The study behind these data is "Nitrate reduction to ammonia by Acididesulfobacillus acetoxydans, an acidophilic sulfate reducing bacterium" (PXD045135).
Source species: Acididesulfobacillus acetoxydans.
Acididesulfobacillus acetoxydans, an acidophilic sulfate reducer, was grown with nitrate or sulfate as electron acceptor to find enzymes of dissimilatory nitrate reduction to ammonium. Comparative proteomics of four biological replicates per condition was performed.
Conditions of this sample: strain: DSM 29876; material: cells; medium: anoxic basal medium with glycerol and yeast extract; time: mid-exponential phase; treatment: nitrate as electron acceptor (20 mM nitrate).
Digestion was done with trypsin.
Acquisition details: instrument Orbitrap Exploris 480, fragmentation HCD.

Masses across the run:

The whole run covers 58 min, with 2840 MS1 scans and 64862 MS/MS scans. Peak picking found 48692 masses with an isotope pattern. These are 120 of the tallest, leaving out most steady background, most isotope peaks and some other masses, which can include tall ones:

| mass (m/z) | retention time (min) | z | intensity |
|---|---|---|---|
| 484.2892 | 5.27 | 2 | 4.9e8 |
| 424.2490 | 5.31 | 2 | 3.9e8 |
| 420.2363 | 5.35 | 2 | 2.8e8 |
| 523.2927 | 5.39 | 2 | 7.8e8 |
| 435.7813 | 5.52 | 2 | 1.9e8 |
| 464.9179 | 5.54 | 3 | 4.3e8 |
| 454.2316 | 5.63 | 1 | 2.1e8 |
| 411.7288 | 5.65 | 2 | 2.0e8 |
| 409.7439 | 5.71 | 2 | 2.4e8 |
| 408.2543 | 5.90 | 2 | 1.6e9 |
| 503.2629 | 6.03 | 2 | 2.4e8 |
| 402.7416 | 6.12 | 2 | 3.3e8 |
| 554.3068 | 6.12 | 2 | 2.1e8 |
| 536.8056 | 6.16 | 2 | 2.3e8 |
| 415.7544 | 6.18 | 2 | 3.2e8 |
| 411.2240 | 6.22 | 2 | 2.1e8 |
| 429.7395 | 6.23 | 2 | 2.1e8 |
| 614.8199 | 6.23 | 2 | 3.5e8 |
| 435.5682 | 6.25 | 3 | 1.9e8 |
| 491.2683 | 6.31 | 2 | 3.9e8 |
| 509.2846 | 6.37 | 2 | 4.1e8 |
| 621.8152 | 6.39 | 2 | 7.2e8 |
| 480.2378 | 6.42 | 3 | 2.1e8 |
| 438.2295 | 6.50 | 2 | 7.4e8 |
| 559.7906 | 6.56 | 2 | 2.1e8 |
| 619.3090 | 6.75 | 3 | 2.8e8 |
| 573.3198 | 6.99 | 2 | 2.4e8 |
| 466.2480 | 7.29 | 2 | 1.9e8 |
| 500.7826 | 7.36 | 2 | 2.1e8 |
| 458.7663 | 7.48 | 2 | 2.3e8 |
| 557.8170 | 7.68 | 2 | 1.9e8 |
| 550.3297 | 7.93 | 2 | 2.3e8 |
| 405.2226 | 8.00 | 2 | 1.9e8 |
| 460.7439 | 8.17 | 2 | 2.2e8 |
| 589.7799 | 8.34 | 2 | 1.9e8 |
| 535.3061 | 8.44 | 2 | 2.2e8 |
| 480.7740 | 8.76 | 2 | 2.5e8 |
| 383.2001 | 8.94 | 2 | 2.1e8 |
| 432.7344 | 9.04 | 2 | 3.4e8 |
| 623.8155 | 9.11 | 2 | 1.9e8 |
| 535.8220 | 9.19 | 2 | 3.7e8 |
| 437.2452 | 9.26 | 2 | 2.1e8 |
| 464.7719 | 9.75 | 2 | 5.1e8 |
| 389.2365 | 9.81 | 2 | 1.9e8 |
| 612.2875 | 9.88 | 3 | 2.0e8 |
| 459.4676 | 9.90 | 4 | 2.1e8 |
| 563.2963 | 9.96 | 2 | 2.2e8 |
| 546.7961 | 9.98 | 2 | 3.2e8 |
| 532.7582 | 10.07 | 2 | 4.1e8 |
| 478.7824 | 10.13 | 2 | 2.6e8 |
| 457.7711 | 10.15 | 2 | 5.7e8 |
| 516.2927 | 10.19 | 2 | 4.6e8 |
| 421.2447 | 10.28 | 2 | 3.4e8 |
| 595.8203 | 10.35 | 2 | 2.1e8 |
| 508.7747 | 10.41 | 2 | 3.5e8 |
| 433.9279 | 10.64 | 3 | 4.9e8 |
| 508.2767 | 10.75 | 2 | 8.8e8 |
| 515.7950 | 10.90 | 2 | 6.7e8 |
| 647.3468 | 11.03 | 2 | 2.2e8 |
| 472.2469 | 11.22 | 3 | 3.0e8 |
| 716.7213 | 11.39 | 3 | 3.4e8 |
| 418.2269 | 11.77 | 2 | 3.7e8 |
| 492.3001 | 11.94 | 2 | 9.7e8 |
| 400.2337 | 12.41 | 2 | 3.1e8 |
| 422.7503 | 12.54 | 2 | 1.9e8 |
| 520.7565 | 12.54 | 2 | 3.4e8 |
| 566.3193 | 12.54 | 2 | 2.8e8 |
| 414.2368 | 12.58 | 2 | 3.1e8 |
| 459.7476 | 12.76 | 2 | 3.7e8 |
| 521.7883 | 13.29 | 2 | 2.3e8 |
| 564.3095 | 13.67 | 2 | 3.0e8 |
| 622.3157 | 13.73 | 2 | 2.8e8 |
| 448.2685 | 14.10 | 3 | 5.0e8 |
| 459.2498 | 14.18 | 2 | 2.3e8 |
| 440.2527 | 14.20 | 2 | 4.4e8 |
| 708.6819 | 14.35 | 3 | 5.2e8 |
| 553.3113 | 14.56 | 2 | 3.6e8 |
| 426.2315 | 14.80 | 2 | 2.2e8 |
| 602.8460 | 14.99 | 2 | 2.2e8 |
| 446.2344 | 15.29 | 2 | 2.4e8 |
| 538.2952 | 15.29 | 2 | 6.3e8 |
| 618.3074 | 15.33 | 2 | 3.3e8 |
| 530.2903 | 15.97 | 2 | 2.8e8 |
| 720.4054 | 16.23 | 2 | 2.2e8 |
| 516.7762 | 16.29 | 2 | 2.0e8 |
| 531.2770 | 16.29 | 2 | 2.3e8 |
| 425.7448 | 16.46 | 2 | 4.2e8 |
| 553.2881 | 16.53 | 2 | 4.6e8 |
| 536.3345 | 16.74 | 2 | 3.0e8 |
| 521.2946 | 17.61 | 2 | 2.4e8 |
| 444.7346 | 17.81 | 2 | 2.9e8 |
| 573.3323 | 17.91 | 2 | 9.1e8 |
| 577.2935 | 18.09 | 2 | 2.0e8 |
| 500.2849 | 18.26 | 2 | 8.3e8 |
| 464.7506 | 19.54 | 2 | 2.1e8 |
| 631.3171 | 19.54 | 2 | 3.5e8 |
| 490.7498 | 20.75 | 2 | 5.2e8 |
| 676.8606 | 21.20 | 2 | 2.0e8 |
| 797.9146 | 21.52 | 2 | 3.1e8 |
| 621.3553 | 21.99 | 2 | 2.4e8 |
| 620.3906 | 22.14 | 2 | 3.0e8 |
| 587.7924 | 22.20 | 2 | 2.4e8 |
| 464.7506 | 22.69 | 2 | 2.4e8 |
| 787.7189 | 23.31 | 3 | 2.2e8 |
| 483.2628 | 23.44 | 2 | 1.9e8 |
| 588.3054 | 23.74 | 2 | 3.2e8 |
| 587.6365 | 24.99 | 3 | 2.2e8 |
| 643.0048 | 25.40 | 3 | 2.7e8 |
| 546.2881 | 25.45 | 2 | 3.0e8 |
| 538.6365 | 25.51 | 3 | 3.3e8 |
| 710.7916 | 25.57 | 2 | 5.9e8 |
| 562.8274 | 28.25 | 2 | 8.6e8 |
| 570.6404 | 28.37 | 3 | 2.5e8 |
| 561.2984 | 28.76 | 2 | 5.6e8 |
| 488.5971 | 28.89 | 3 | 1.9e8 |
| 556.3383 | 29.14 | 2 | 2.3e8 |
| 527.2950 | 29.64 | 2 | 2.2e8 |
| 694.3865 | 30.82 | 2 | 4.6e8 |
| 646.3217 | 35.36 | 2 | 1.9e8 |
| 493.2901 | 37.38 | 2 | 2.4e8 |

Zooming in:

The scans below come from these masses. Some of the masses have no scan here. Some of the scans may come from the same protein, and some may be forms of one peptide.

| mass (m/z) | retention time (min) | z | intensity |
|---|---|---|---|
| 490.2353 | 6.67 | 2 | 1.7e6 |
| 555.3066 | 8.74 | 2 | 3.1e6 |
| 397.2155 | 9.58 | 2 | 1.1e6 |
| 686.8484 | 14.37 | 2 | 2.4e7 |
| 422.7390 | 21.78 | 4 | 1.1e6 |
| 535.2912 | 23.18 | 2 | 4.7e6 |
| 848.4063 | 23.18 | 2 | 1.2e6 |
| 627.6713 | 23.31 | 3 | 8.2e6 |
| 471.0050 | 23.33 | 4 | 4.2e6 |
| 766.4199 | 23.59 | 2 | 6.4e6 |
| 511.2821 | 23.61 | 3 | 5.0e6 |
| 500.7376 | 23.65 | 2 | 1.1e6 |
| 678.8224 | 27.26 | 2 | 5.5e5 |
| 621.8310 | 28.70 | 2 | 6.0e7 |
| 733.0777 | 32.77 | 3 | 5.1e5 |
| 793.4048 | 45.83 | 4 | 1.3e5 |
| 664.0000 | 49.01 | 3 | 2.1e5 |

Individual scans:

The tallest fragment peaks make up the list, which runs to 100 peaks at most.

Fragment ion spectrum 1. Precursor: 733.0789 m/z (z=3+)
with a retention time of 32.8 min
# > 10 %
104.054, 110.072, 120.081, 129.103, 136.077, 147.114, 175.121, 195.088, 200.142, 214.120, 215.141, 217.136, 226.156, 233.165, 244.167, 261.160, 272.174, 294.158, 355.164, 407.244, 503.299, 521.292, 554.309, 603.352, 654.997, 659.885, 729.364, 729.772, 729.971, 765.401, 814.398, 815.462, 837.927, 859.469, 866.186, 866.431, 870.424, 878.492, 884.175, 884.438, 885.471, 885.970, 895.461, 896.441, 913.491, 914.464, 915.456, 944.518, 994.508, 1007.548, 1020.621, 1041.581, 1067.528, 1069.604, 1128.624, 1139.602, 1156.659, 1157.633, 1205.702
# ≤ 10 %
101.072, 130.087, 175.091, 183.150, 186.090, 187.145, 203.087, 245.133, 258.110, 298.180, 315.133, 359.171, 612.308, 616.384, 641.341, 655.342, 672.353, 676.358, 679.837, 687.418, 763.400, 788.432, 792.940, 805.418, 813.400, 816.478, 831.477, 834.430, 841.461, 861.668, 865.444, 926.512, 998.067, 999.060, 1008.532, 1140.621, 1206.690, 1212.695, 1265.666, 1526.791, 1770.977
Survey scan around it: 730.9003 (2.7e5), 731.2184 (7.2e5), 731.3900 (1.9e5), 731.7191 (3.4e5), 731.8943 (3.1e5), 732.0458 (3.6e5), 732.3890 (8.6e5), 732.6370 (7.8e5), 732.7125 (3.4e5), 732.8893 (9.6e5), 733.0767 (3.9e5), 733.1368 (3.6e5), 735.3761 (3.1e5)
Proposed sequence: EIIREFAPLSPEQAINLTR
Probability: 0.99
Matched peaks:
101.072  imm. Q
120.081  imm. F
175.121  y(1)
215.141  a(2)
503.299  y(4)
521.292  y(9)++
616.384  y(5)
687.418  y(6)
788.432  b(6)
815.462  y(7)
831.477  a(7)
834.430  y(15)-H2O++
841.461  b(7)-H2O
859.469  b(7)
926.512  y(8)-H2O
944.518  y(8)
1041.581  y(9)
1069.604  b(9)
1139.602  b(10)-NH3
Probable co-eluting peptide: HGVIFSDGTPFNAEAVKVNIDRLSDPK (4+), giving y(1) 147.114, b(2) 195.088, y(2) 244.167, b(3) 294.158, b(4) 407.244, b(5) 554.309, b(6) 641.341

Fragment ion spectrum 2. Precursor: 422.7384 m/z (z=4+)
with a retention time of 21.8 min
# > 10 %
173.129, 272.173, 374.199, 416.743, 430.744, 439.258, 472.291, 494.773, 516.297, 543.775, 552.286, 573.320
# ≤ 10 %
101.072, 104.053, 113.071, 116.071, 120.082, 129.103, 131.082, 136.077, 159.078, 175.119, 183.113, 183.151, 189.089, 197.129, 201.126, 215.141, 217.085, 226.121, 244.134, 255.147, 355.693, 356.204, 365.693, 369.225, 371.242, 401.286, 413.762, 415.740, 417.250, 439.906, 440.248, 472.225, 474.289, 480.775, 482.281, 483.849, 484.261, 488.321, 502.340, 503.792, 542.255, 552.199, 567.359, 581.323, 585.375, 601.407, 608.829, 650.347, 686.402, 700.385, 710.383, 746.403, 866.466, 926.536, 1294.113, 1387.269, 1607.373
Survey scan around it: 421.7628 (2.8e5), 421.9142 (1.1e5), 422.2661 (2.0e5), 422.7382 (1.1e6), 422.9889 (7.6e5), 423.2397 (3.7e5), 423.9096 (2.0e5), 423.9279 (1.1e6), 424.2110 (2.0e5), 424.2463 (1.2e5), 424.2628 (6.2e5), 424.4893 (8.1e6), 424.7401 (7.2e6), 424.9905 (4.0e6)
Proposed sequence: RRPSYSLQDITVPR
Probability: 0.99
Matched peaks:
101.072  imm. Q
136.077  imm. Y
173.129  internal SL-CO
175.119  y(1)
183.113  internal SL-H2O
197.129  internal VP
201.126  internal SL
215.141  internal IT
255.147  y(2)-NH3
272.173  y(2)
371.242  y(3)
374.199  b(6)++
430.744  b(7)++
439.906  b(11)+++
472.291  y(4)
494.773  b(8)++
543.775  b(9)-NH3++
552.286  b(9)++
567.359  y(5)-H2O
585.375  y(5)
608.829  b(10)++
650.347  b(11)-H2O++

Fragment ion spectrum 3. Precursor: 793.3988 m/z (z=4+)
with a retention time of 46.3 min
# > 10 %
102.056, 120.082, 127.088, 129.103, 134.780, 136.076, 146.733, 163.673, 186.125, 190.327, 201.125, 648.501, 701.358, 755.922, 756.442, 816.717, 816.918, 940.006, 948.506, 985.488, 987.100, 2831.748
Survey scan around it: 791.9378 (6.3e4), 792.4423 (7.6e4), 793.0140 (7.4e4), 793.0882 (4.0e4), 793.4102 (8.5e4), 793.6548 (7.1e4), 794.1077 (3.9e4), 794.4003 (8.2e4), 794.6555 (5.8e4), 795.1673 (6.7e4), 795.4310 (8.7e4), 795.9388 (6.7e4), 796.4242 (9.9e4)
Proposed sequence: unknown

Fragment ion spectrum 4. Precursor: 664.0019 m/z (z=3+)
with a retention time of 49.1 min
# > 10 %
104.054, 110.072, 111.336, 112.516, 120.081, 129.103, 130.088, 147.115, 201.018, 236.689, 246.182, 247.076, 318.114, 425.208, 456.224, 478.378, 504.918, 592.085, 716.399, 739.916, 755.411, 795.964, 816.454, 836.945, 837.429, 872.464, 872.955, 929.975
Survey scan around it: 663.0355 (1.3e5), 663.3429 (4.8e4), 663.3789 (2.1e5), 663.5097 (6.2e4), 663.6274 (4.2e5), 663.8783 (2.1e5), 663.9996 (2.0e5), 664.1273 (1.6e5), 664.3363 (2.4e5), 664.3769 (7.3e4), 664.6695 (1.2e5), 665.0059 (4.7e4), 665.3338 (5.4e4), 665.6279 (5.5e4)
Proposed sequence: none found

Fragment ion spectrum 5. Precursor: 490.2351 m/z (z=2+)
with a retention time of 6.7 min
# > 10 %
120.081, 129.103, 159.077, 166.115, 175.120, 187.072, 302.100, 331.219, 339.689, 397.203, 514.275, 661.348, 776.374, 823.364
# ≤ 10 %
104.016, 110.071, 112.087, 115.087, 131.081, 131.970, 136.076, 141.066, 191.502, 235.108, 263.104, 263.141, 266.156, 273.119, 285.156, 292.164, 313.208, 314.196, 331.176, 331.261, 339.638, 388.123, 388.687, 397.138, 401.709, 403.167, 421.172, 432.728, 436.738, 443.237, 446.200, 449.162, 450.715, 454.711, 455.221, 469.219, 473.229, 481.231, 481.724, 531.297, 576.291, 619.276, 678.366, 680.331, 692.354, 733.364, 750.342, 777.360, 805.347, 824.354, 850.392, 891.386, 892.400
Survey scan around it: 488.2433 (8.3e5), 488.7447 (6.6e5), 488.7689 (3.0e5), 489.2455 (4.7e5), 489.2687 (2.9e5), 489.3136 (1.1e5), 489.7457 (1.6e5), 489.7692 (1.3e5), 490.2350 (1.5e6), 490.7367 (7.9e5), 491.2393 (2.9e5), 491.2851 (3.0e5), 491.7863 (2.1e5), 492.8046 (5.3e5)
Proposed sequence: ADDFAERR
Probability: 0.99
Matched peaks:
112.087  imm. R-NH3
120.081  imm. F
159.077  a(2)
175.120  y(1)
187.072  b(2)
235.108  internal DF-CO
263.104  internal DF
266.156  y(4)++
302.100  b(3)
313.208  y(2)-H2O
314.196  y(2)-NH3
331.176  y(5)-NH3++
331.219  y(2)
339.689  y(5)++
388.687  y(6)-NH3++
397.203  y(6)++
421.172  a(4)
443.237  y(3)-NH3
446.200  y(7)-NH3++
449.162  b(4)
454.711  y(7)++
481.231  precursor-H2O++
481.724  precursor-NH3++
514.275  y(4)-NH3
531.297  y(4)
661.348  y(5)-NH3
678.366  y(5)
776.374  y(6)-NH3
805.347  b(7)
891.386  y(7)-NH3

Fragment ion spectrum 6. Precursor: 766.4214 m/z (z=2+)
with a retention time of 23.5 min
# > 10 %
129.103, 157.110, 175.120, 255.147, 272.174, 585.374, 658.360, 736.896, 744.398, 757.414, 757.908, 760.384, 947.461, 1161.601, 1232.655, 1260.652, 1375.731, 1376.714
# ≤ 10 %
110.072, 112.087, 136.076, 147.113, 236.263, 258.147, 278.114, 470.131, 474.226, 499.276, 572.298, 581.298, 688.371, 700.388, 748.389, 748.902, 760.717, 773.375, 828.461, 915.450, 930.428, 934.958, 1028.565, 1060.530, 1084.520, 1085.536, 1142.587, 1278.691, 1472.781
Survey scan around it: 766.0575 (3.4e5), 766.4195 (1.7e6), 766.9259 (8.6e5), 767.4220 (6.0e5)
Relative to scan 2, the neutral mass is about 156.10 Da lighter. Shared peaks include scan 2's y(1), y(2) and y(5). Moved by the same mass, divided by the ion's charge: that scan's b(9)++ to 474.226 (b(8)++ here).
Proposed sequence: RPSYSLQDITVPR
Probability: 0.99
Matched peaks:
112.087  imm. R-NH3
136.076  imm. Y
157.110  y(1)-H2O
175.120  y(1)
255.147  y(2)-NH3
272.174  y(2)
474.226  b(8)++
572.298  b(10)-H2O++
581.298  b(10)++
585.374  y(5)
688.371  y(12)++
700.388  y(6)
757.414  precursor-H2O++
757.908  precursor-NH3++
828.461  y(7)
930.428  b(8)-NH3
947.461  b(8)
1028.565  y(9)
1060.530  b(9)
1161.601  b(10)
1260.652  b(11)
1278.691  y(11)
1375.731  y(12)

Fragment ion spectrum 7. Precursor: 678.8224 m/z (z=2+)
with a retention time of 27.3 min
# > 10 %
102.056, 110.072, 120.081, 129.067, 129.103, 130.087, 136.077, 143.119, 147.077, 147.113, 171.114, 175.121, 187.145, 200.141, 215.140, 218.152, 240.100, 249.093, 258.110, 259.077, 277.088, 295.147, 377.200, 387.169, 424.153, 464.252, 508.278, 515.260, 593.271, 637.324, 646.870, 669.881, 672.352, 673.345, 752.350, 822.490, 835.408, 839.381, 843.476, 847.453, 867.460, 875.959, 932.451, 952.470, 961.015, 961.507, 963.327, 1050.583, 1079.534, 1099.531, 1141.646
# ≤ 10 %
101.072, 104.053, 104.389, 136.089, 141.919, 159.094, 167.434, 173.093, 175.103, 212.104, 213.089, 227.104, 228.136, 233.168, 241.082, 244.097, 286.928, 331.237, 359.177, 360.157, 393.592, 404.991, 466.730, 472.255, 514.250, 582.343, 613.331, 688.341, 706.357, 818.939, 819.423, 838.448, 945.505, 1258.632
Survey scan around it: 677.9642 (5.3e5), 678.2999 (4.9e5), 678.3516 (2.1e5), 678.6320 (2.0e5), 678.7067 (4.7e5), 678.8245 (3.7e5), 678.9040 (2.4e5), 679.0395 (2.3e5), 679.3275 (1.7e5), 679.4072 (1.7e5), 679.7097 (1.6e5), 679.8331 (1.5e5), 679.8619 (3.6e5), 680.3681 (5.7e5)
Proposed sequence: EQFLSDEDFVK
Probability: 0.99
Matched peaks:
101.072  imm. Q
102.056  a(1)
120.081  imm. F
129.103  y(1)-H2O
130.087  y(1)-NH3
147.113  y(1)
240.100  b(2)-H2O
241.082  b(2)-NH3
258.110  b(2)
387.169  b(3)-H2O
508.278  y(4)
637.324  y(5)
752.350  y(6)
839.381  y(7)
952.470  y(8)
1099.531  y(9)
Probable co-eluting peptide: M(ox)EFPELTEMGR (2+), giving y(1) 175.121, b(2) 277.088, b(3) 424.153, y(5) 593.271, y(6) 706.357, y(8) 932.451

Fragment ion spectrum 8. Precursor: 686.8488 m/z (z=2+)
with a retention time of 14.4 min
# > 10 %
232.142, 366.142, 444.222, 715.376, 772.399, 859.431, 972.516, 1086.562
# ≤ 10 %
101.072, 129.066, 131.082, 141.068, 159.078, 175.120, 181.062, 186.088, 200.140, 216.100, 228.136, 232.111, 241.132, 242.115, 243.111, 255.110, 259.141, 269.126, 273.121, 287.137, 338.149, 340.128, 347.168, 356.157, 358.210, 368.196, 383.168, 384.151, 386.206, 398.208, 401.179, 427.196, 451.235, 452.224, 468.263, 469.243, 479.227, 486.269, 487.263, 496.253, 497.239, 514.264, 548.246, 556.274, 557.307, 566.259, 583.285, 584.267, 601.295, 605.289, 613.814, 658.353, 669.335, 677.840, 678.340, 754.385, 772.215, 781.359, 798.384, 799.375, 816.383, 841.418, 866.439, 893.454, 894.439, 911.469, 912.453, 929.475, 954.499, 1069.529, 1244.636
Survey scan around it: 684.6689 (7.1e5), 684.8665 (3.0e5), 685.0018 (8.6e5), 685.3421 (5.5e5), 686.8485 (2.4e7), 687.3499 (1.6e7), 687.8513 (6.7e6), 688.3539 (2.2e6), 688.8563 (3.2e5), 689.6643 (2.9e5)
Proposed sequence: GAGTNLSGGTIPDGR
Probability: 0.99
Matched peaks:
101.072  a(2)
129.066  b(2)
131.082  internal GT-CO
141.068  internal GT-H2O
159.078  internal GT
175.120  y(1)
186.088  b(3)
200.140  internal NL-CO
216.100  internal TN
228.136  internal NL
232.142  y(2)
255.110  internal GTN-H2O
259.141  a(4)
269.126  b(4)-H2O
273.121  internal GTN
287.137  b(4)
347.168  y(3)
383.168  b(5)-H2O
384.151  b(5)-NH3
386.206  internal GTNL
401.179  b(5)
427.196  y(4)-NH3
444.222  y(4)
486.269  a(6)
496.253  b(6)-H2O
497.239  b(6)-NH3
514.264  b(6)
557.307  y(5)
583.285  b(7)-H2O
584.267  b(7)-NH3
601.295  b(7)
613.814  y(13)-H2O++
658.353  y(6)
677.840  precursor-H2O++
678.340  precursor-NH3++
715.376  y(7)
754.385  y(8)-H2O
772.399  y(8)
798.384  b(10)-H2O
816.383  b(10)
841.418  y(9)-H2O
859.431  y(9)
911.469  b(11)-H2O
912.453  b(11)-NH3
929.475  b(11)
954.499  y(10)-H2O
972.516  y(10)
1069.529  y(11)-NH3
1086.562  y(11)
1244.636  y(13)

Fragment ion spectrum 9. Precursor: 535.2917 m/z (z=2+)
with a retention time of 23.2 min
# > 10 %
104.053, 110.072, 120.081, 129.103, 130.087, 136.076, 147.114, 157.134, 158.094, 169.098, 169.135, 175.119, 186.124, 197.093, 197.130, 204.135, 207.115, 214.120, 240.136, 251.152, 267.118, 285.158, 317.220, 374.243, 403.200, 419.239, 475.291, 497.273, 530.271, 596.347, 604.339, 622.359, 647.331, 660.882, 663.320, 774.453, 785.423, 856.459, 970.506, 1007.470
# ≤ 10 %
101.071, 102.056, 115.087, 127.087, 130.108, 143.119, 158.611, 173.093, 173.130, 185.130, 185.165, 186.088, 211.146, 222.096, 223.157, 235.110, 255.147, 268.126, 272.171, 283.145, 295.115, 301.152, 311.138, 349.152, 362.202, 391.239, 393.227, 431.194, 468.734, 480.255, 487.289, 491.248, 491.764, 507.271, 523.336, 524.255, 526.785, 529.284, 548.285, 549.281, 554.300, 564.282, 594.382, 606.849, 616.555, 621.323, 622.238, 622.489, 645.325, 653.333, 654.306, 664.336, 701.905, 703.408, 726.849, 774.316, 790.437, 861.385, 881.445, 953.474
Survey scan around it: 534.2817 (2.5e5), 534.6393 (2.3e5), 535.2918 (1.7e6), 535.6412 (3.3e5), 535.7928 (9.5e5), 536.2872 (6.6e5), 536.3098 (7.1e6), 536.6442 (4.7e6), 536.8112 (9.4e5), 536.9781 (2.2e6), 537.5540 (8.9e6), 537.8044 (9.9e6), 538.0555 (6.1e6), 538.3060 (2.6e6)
Proposed sequence: VNAYFTGLGK
Probability: 0.99
Matched peaks:
120.081  imm. F
129.103  y(1)-H2O
130.087  y(1)-NH3
130.108  y(1)-H2O iso1
136.076  imm. Y
147.114  y(1)
158.094  internal NA-CO
186.088  internal NA
186.124  a(2)
197.093  b(2)-NH3
204.135  y(2)
207.115  internal AY-CO
214.120  b(2)
235.110  internal AY
285.158  b(3)
317.220  y(3)
349.152  internal NAY
374.243  y(4)
431.194  b(4)-NH3
475.291  y(5)
622.359  y(6)
785.423  y(7)
856.459  y(8)
953.474  y(9)-NH3
970.506  y(9)

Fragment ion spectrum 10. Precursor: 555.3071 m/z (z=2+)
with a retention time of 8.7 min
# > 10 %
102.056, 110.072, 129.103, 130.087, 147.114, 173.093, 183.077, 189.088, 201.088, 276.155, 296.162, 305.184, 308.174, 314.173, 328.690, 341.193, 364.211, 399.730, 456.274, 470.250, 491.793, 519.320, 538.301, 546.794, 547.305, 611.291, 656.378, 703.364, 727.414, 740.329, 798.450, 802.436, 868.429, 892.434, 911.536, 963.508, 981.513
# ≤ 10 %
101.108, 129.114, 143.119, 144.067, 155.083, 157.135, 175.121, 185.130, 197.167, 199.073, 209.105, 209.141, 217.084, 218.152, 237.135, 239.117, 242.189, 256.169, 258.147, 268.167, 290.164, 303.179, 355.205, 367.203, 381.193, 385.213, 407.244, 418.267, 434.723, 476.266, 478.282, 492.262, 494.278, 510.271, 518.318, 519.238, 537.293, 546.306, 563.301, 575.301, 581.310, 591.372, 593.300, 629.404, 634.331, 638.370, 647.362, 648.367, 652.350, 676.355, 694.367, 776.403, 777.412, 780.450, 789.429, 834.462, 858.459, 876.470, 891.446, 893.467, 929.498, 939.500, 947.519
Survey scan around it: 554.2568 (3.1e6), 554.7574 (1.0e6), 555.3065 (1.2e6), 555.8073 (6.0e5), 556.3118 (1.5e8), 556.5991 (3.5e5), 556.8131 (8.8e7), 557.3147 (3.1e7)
Proposed sequence: AVHVAINEEK
Probability: 0.99
Matched peaks:
101.108  imm. K
102.056  imm. E
110.072  imm. H
129.103  y(1)-H2O
130.087  y(1)-NH3
143.119  a(2)
147.114  y(1)
258.147  y(2)-H2O
276.155  y(2)
290.164  b(3)-H2O
308.174  b(3)
407.244  b(4)
470.250  y(8)++
478.282  b(5)
519.238  y(4)
546.306  precursor-H2O++
546.794  precursor-NH3++
591.372  b(6)
703.364  y(6)
802.436  y(7)
834.462  b(8)
939.500  y(8)
963.508  b(9)

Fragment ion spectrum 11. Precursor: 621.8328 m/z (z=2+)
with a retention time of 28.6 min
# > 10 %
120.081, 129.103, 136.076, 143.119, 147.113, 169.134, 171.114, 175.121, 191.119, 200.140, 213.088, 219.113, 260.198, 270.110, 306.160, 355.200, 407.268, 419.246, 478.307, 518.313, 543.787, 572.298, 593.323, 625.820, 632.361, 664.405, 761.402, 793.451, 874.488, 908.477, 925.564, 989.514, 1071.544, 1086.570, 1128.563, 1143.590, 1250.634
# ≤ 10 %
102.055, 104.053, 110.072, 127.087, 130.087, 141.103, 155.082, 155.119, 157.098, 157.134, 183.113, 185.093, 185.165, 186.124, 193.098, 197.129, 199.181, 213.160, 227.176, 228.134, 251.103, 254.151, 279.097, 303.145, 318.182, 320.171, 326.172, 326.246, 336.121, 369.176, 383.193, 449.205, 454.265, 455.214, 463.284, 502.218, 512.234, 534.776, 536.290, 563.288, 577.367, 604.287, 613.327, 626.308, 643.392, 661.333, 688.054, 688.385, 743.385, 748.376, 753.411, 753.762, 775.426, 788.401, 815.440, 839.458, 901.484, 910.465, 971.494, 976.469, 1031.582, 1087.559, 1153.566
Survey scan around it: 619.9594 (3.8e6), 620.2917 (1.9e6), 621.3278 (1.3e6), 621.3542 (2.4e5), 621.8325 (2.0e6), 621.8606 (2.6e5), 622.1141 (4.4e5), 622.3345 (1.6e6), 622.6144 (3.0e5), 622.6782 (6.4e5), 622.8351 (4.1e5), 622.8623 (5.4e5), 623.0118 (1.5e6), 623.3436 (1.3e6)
Proposed sequence: VGPDLENVIMR
Probability: 0.99
Matched peaks:
102.055  imm. E
104.053  imm. M
129.103  a(2)
157.098  b(2)
175.121  y(1)
254.151  b(3)
270.110  internal GPD
306.160  y(2)
326.172  internal PDL
369.176  b(4)
383.193  internal GPDL
419.246  y(3)
455.214  internal PDLE
518.313  y(4)
543.787  y(9)++
563.288  y(10)-H2O++
572.298  y(10)++
632.361  y(5)
743.385  y(6)-H2O
761.402  y(6)
874.488  y(7)
971.494  y(8)-H2O
989.514  y(8)
1086.570  y(9)
1143.590  y(10)
Probable co-eluting peptide: LGYDESVAFLK (2+), giving y(1) 147.113, b(2) 171.114, y(2) 260.198, y(3) 407.268, b(4) 449.205, y(4) 478.307, y(6) 664.405, y(7) 793.451, y(8) 908.477, y(9) 1071.544, y(10) 1128.563

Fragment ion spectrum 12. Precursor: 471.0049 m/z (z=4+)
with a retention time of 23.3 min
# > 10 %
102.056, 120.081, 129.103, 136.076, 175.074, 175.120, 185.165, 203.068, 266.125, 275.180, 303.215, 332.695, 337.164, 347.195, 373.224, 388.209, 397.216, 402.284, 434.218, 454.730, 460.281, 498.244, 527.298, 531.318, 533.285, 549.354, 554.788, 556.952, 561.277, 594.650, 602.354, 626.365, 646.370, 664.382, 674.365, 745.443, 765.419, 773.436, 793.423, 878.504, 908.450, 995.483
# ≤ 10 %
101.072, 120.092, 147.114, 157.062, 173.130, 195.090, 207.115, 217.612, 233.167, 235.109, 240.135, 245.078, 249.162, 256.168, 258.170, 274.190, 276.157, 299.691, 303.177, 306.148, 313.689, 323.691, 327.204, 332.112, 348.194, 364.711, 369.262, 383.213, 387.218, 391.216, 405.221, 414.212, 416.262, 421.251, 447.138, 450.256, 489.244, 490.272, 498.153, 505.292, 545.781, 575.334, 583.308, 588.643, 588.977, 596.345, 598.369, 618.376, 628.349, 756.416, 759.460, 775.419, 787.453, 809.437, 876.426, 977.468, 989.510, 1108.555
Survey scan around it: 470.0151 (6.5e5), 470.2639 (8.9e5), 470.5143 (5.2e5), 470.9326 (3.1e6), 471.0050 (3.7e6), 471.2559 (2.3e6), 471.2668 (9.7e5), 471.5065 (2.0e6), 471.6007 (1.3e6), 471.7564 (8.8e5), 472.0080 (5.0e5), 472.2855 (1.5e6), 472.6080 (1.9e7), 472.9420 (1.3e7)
Proposed sequence: VLREQFLSDEDFVKR
Probability: 0.99
Matched peaks:
101.072  imm. Q
102.056  imm. E
120.081  imm. F
175.074  internal SD-CO
175.120  y(1)
185.165  a(2)
203.068  internal SD
245.078  internal DE
275.180  y(4)++
303.215  y(2)
313.689  b(5)++
323.691  y(5)-H2O++
332.112  internal SDE
332.695  y(5)++
348.194  internal FLS
369.262  b(3)
387.218  b(6)++
388.209  y(6)-H2O++
397.216  y(6)++
402.284  y(3)
414.212  internal REQ
447.138  internal SDED
454.730  y(7)++
489.244  y(8)-H2O++
490.272  internal DFVK
498.244  y(8)++
527.298  internal LREQ
545.781  y(9)-H2O++
549.354  y(4)
554.788  y(9)++
556.952  y(13)+++
561.277  internal REQF
594.650  y(14)+++
598.369  a(5)
626.365  b(5)
646.370  y(5)-H2O
664.382  y(5)
745.443  a(6)
756.416  b(6)-NH3
773.436  b(6)
775.419  y(6)-H2O
793.423  y(6)
908.450  y(7)
977.468  y(8)-H2O
995.483  y(8)
Probable co-eluting peptide: GHAAPVLYAALAEK (3+), giving y(1) 147.114, b(2) 195.090, b(3) 266.125, y(2) 276.157, b(4) 337.164, y(3) 347.195, b(5) 434.218, y(4) 460.281, y(5) 531.318, b(6) 533.285, y(6) 602.354, y(7) 765.419, b(8) 809.437, y(8) 878.504

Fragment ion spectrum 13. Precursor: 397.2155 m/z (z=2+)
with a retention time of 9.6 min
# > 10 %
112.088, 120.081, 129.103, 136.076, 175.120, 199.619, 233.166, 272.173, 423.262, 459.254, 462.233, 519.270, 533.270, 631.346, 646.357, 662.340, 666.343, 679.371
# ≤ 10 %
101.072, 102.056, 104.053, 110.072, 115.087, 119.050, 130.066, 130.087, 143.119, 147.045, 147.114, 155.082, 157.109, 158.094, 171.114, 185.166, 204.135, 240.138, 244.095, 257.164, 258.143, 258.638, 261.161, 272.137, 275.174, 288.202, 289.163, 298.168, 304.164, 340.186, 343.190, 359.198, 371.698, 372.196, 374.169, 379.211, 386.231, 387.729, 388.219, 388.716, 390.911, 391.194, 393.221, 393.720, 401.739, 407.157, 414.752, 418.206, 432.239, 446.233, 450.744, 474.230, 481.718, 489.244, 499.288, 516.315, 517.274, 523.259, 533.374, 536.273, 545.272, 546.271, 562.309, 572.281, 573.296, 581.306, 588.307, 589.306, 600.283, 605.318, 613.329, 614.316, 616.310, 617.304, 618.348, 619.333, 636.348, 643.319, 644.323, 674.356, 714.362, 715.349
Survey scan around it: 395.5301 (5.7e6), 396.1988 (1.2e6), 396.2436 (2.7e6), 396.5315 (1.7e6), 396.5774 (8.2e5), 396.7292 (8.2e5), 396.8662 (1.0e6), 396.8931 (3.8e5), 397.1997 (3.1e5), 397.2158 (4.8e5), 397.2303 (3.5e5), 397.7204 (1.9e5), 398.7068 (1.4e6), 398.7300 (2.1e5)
Proposed sequence: FLAASER
Probability: 0.99
Matched peaks:
102.056  imm. E
112.088  imm. R-NH3
120.081  imm. F
157.109  y(1)-H2O
158.094  y(1)-NH3
175.120  y(1)
233.166  a(2)
261.161  b(2)
304.164  y(2)
374.169  y(3)-NH3
391.194  y(3)
462.233  y(4)
533.270  y(5)
646.357  y(6)

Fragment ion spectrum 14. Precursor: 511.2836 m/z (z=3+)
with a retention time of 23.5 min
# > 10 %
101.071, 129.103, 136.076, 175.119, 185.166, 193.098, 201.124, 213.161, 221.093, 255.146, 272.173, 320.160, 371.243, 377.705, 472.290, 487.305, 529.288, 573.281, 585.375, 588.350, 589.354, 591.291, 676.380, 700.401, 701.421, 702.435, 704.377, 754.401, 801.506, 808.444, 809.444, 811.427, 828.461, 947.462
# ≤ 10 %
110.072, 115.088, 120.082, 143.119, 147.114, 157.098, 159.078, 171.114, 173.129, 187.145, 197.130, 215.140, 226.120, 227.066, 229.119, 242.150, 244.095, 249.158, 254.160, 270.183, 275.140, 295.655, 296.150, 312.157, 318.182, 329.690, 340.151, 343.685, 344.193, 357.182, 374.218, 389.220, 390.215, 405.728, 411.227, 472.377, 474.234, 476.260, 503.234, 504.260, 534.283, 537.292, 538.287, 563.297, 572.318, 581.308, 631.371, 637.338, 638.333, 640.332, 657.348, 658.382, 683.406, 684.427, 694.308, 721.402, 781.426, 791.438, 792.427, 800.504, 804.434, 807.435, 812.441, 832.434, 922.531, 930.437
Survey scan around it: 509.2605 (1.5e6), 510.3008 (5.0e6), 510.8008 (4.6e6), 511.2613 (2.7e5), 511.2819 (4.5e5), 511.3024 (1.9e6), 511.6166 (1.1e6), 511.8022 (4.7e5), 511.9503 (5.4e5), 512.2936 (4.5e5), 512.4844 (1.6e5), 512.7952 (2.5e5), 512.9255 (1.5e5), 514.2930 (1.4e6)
Same neutral mass as scan 6, at another charge and at about the same time. Shared peaks include scan 6's b(8), b(8)++, y(1), y(2), y(5), y(6) and y(7).
Proposed sequence: RPSYSLQDITVPR
Probability: 0.99
Matched peaks:
101.071  imm. Q
136.076  imm. Y
173.129  internal SL-CO
175.119  y(1)
187.145  internal IT-CO
197.130  internal VP
201.124  internal SL
215.140  internal IT
229.119  internal DI
242.150  internal LQ
244.095  internal QD
254.160  b(2)
255.146  y(2)-NH3
272.173  y(2)
296.150  b(5)++
343.685  b(6)-H2O++
371.243  y(3)
405.728  y(7)-H2O++
472.290  y(4)
474.234  b(8)++
476.260  a(4)
504.260  b(4)
563.297  a(5)
573.281  b(5)-H2O
585.375  y(5)
591.291  b(5)
676.380  a(6)
700.401  y(6)
704.377  b(6)
804.434  a(7)
811.427  y(7)-NH3
828.461  y(7)
832.434  b(7)
930.437  b(8)-NH3
947.462  b(8)
Probable co-eluting peptide: GYVLTLQAR (2+), giving b(2) 221.093, b(3) 320.160, y(3) 374.218, y(5) 588.350, y(7) 800.504

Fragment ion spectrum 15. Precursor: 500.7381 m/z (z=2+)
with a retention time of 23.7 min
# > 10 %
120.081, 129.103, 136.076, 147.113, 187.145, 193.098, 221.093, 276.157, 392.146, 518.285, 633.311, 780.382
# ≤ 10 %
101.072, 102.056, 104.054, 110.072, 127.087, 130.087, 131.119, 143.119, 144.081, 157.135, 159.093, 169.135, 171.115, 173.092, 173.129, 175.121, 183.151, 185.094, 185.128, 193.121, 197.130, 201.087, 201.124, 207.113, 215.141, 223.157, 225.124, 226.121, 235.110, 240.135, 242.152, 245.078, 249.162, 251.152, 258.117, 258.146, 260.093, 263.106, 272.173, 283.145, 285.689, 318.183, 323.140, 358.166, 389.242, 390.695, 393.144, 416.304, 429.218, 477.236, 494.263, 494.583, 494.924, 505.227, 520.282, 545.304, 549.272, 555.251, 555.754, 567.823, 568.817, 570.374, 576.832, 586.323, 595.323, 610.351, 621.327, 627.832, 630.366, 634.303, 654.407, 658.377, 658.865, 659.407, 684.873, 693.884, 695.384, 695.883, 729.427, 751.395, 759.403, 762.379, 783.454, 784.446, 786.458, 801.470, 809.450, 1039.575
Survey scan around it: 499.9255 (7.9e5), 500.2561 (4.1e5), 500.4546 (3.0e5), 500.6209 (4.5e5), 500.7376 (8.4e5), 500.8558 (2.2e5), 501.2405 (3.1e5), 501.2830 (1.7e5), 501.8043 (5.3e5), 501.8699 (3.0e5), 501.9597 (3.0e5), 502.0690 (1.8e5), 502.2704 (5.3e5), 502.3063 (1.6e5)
Proposed sequence: GYFDEIEK
Probability: 0.99
Matched peaks:
102.056  imm. E
120.081  imm. F
129.103  y(1)-H2O
130.087  y(1)-NH3
136.076  imm. Y
147.113  y(1)
193.098  a(2)
221.093  b(2)
235.110  internal FD-CO
245.078  internal DE
258.146  y(2)-H2O
263.106  internal FD
276.157  y(2)
358.166  internal DEI
389.242  y(3)
390.695  y(6)++
392.146  internal FDE
518.285  y(4)
633.311  y(5)
780.382  y(6)

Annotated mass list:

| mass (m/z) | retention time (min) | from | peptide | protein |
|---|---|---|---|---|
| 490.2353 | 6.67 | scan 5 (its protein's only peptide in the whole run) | ADDFAERR | Cobalamin (Vitamin B12)-dependent enzyme, catalytic (A0A8S0XVB9) (rests on one peptide) |
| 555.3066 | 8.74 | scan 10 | AVHVAINEEK | Amino acid transporter (A0A8S0XZ45) |
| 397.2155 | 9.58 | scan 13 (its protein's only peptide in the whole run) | FLAASER | ChrB protein (A0A8S0Y0R7) (rests on one peptide) |
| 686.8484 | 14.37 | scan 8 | GAGTNLSGGTIPDGR | CO dehydrogenase flavoprotein-like, FAD-binding, subdomain 2 (A0A8S0WDR4) |
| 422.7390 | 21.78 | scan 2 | RRPSYSLQDITVPR | CO dehydrogenase flavoprotein-like, FAD-binding, subdomain 2 (A0A8S0WDR4) |
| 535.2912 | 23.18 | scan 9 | VNAYFTGLGK | Ste24 endopeptidase (A0A8S0W831) |
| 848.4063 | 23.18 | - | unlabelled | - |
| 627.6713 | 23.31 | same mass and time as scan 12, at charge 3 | VLREQFLSDEDFVKR | non-specific serine/threonine protein kinase (A0A8S0WHJ5) |
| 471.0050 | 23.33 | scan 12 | VLREQFLSDEDFVKR | non-specific serine/threonine protein kinase (A0A8S0WHJ5) |
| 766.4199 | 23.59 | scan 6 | RPSYSLQDITVPR | CO dehydrogenase flavoprotein-like, FAD-binding, subdomain 2 (A0A8S0WDR4) |
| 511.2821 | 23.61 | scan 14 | RPSYSLQDITVPR | CO dehydrogenase flavoprotein-like, FAD-binding, subdomain 2 (A0A8S0WDR4) |
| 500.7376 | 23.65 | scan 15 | GYFDEIEK | Amino acid transporter (A0A8S0XZ45) |
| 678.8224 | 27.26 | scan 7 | EQFLSDEDFVK | non-specific serine/threonine protein kinase (A0A8S0WHJ5) |
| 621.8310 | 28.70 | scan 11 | VGPDLENVIMR | non-specific serine/threonine protein kinase (A0A8S0WHJ5) |
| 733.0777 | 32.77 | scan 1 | EIIREFAPLSPEQAINLTR | non-specific serine/threonine protein kinase (A0A8S0WHJ5) |
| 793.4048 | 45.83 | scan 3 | unlabelled | - |
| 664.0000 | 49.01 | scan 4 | unlabelled | - |

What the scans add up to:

- Scans 1, 7, 11 and 12: 4 peptides of non-specific serine/threonine protein kinase (DEACI_0839, A0A8S0WHJ5). These scans cover residues 39-53, 96-114 and 235-245 of its 565 residues.
- Scans 2, 6, 8 and 14: 3 peptides of CO dehydrogenase flavoprotein-like, FAD-binding, subdomain 2 (DEACI_0105, A0A8S0WDR4). These scans cover residues 70-84 and 332-345 of its 459 residues.
- Scans 10 and 15: 2 peptides of Amino acid transporter (DEACI_2874, A0A8S0XZ45). These scans cover residues 507-516 and 549-556 of its 630 residues.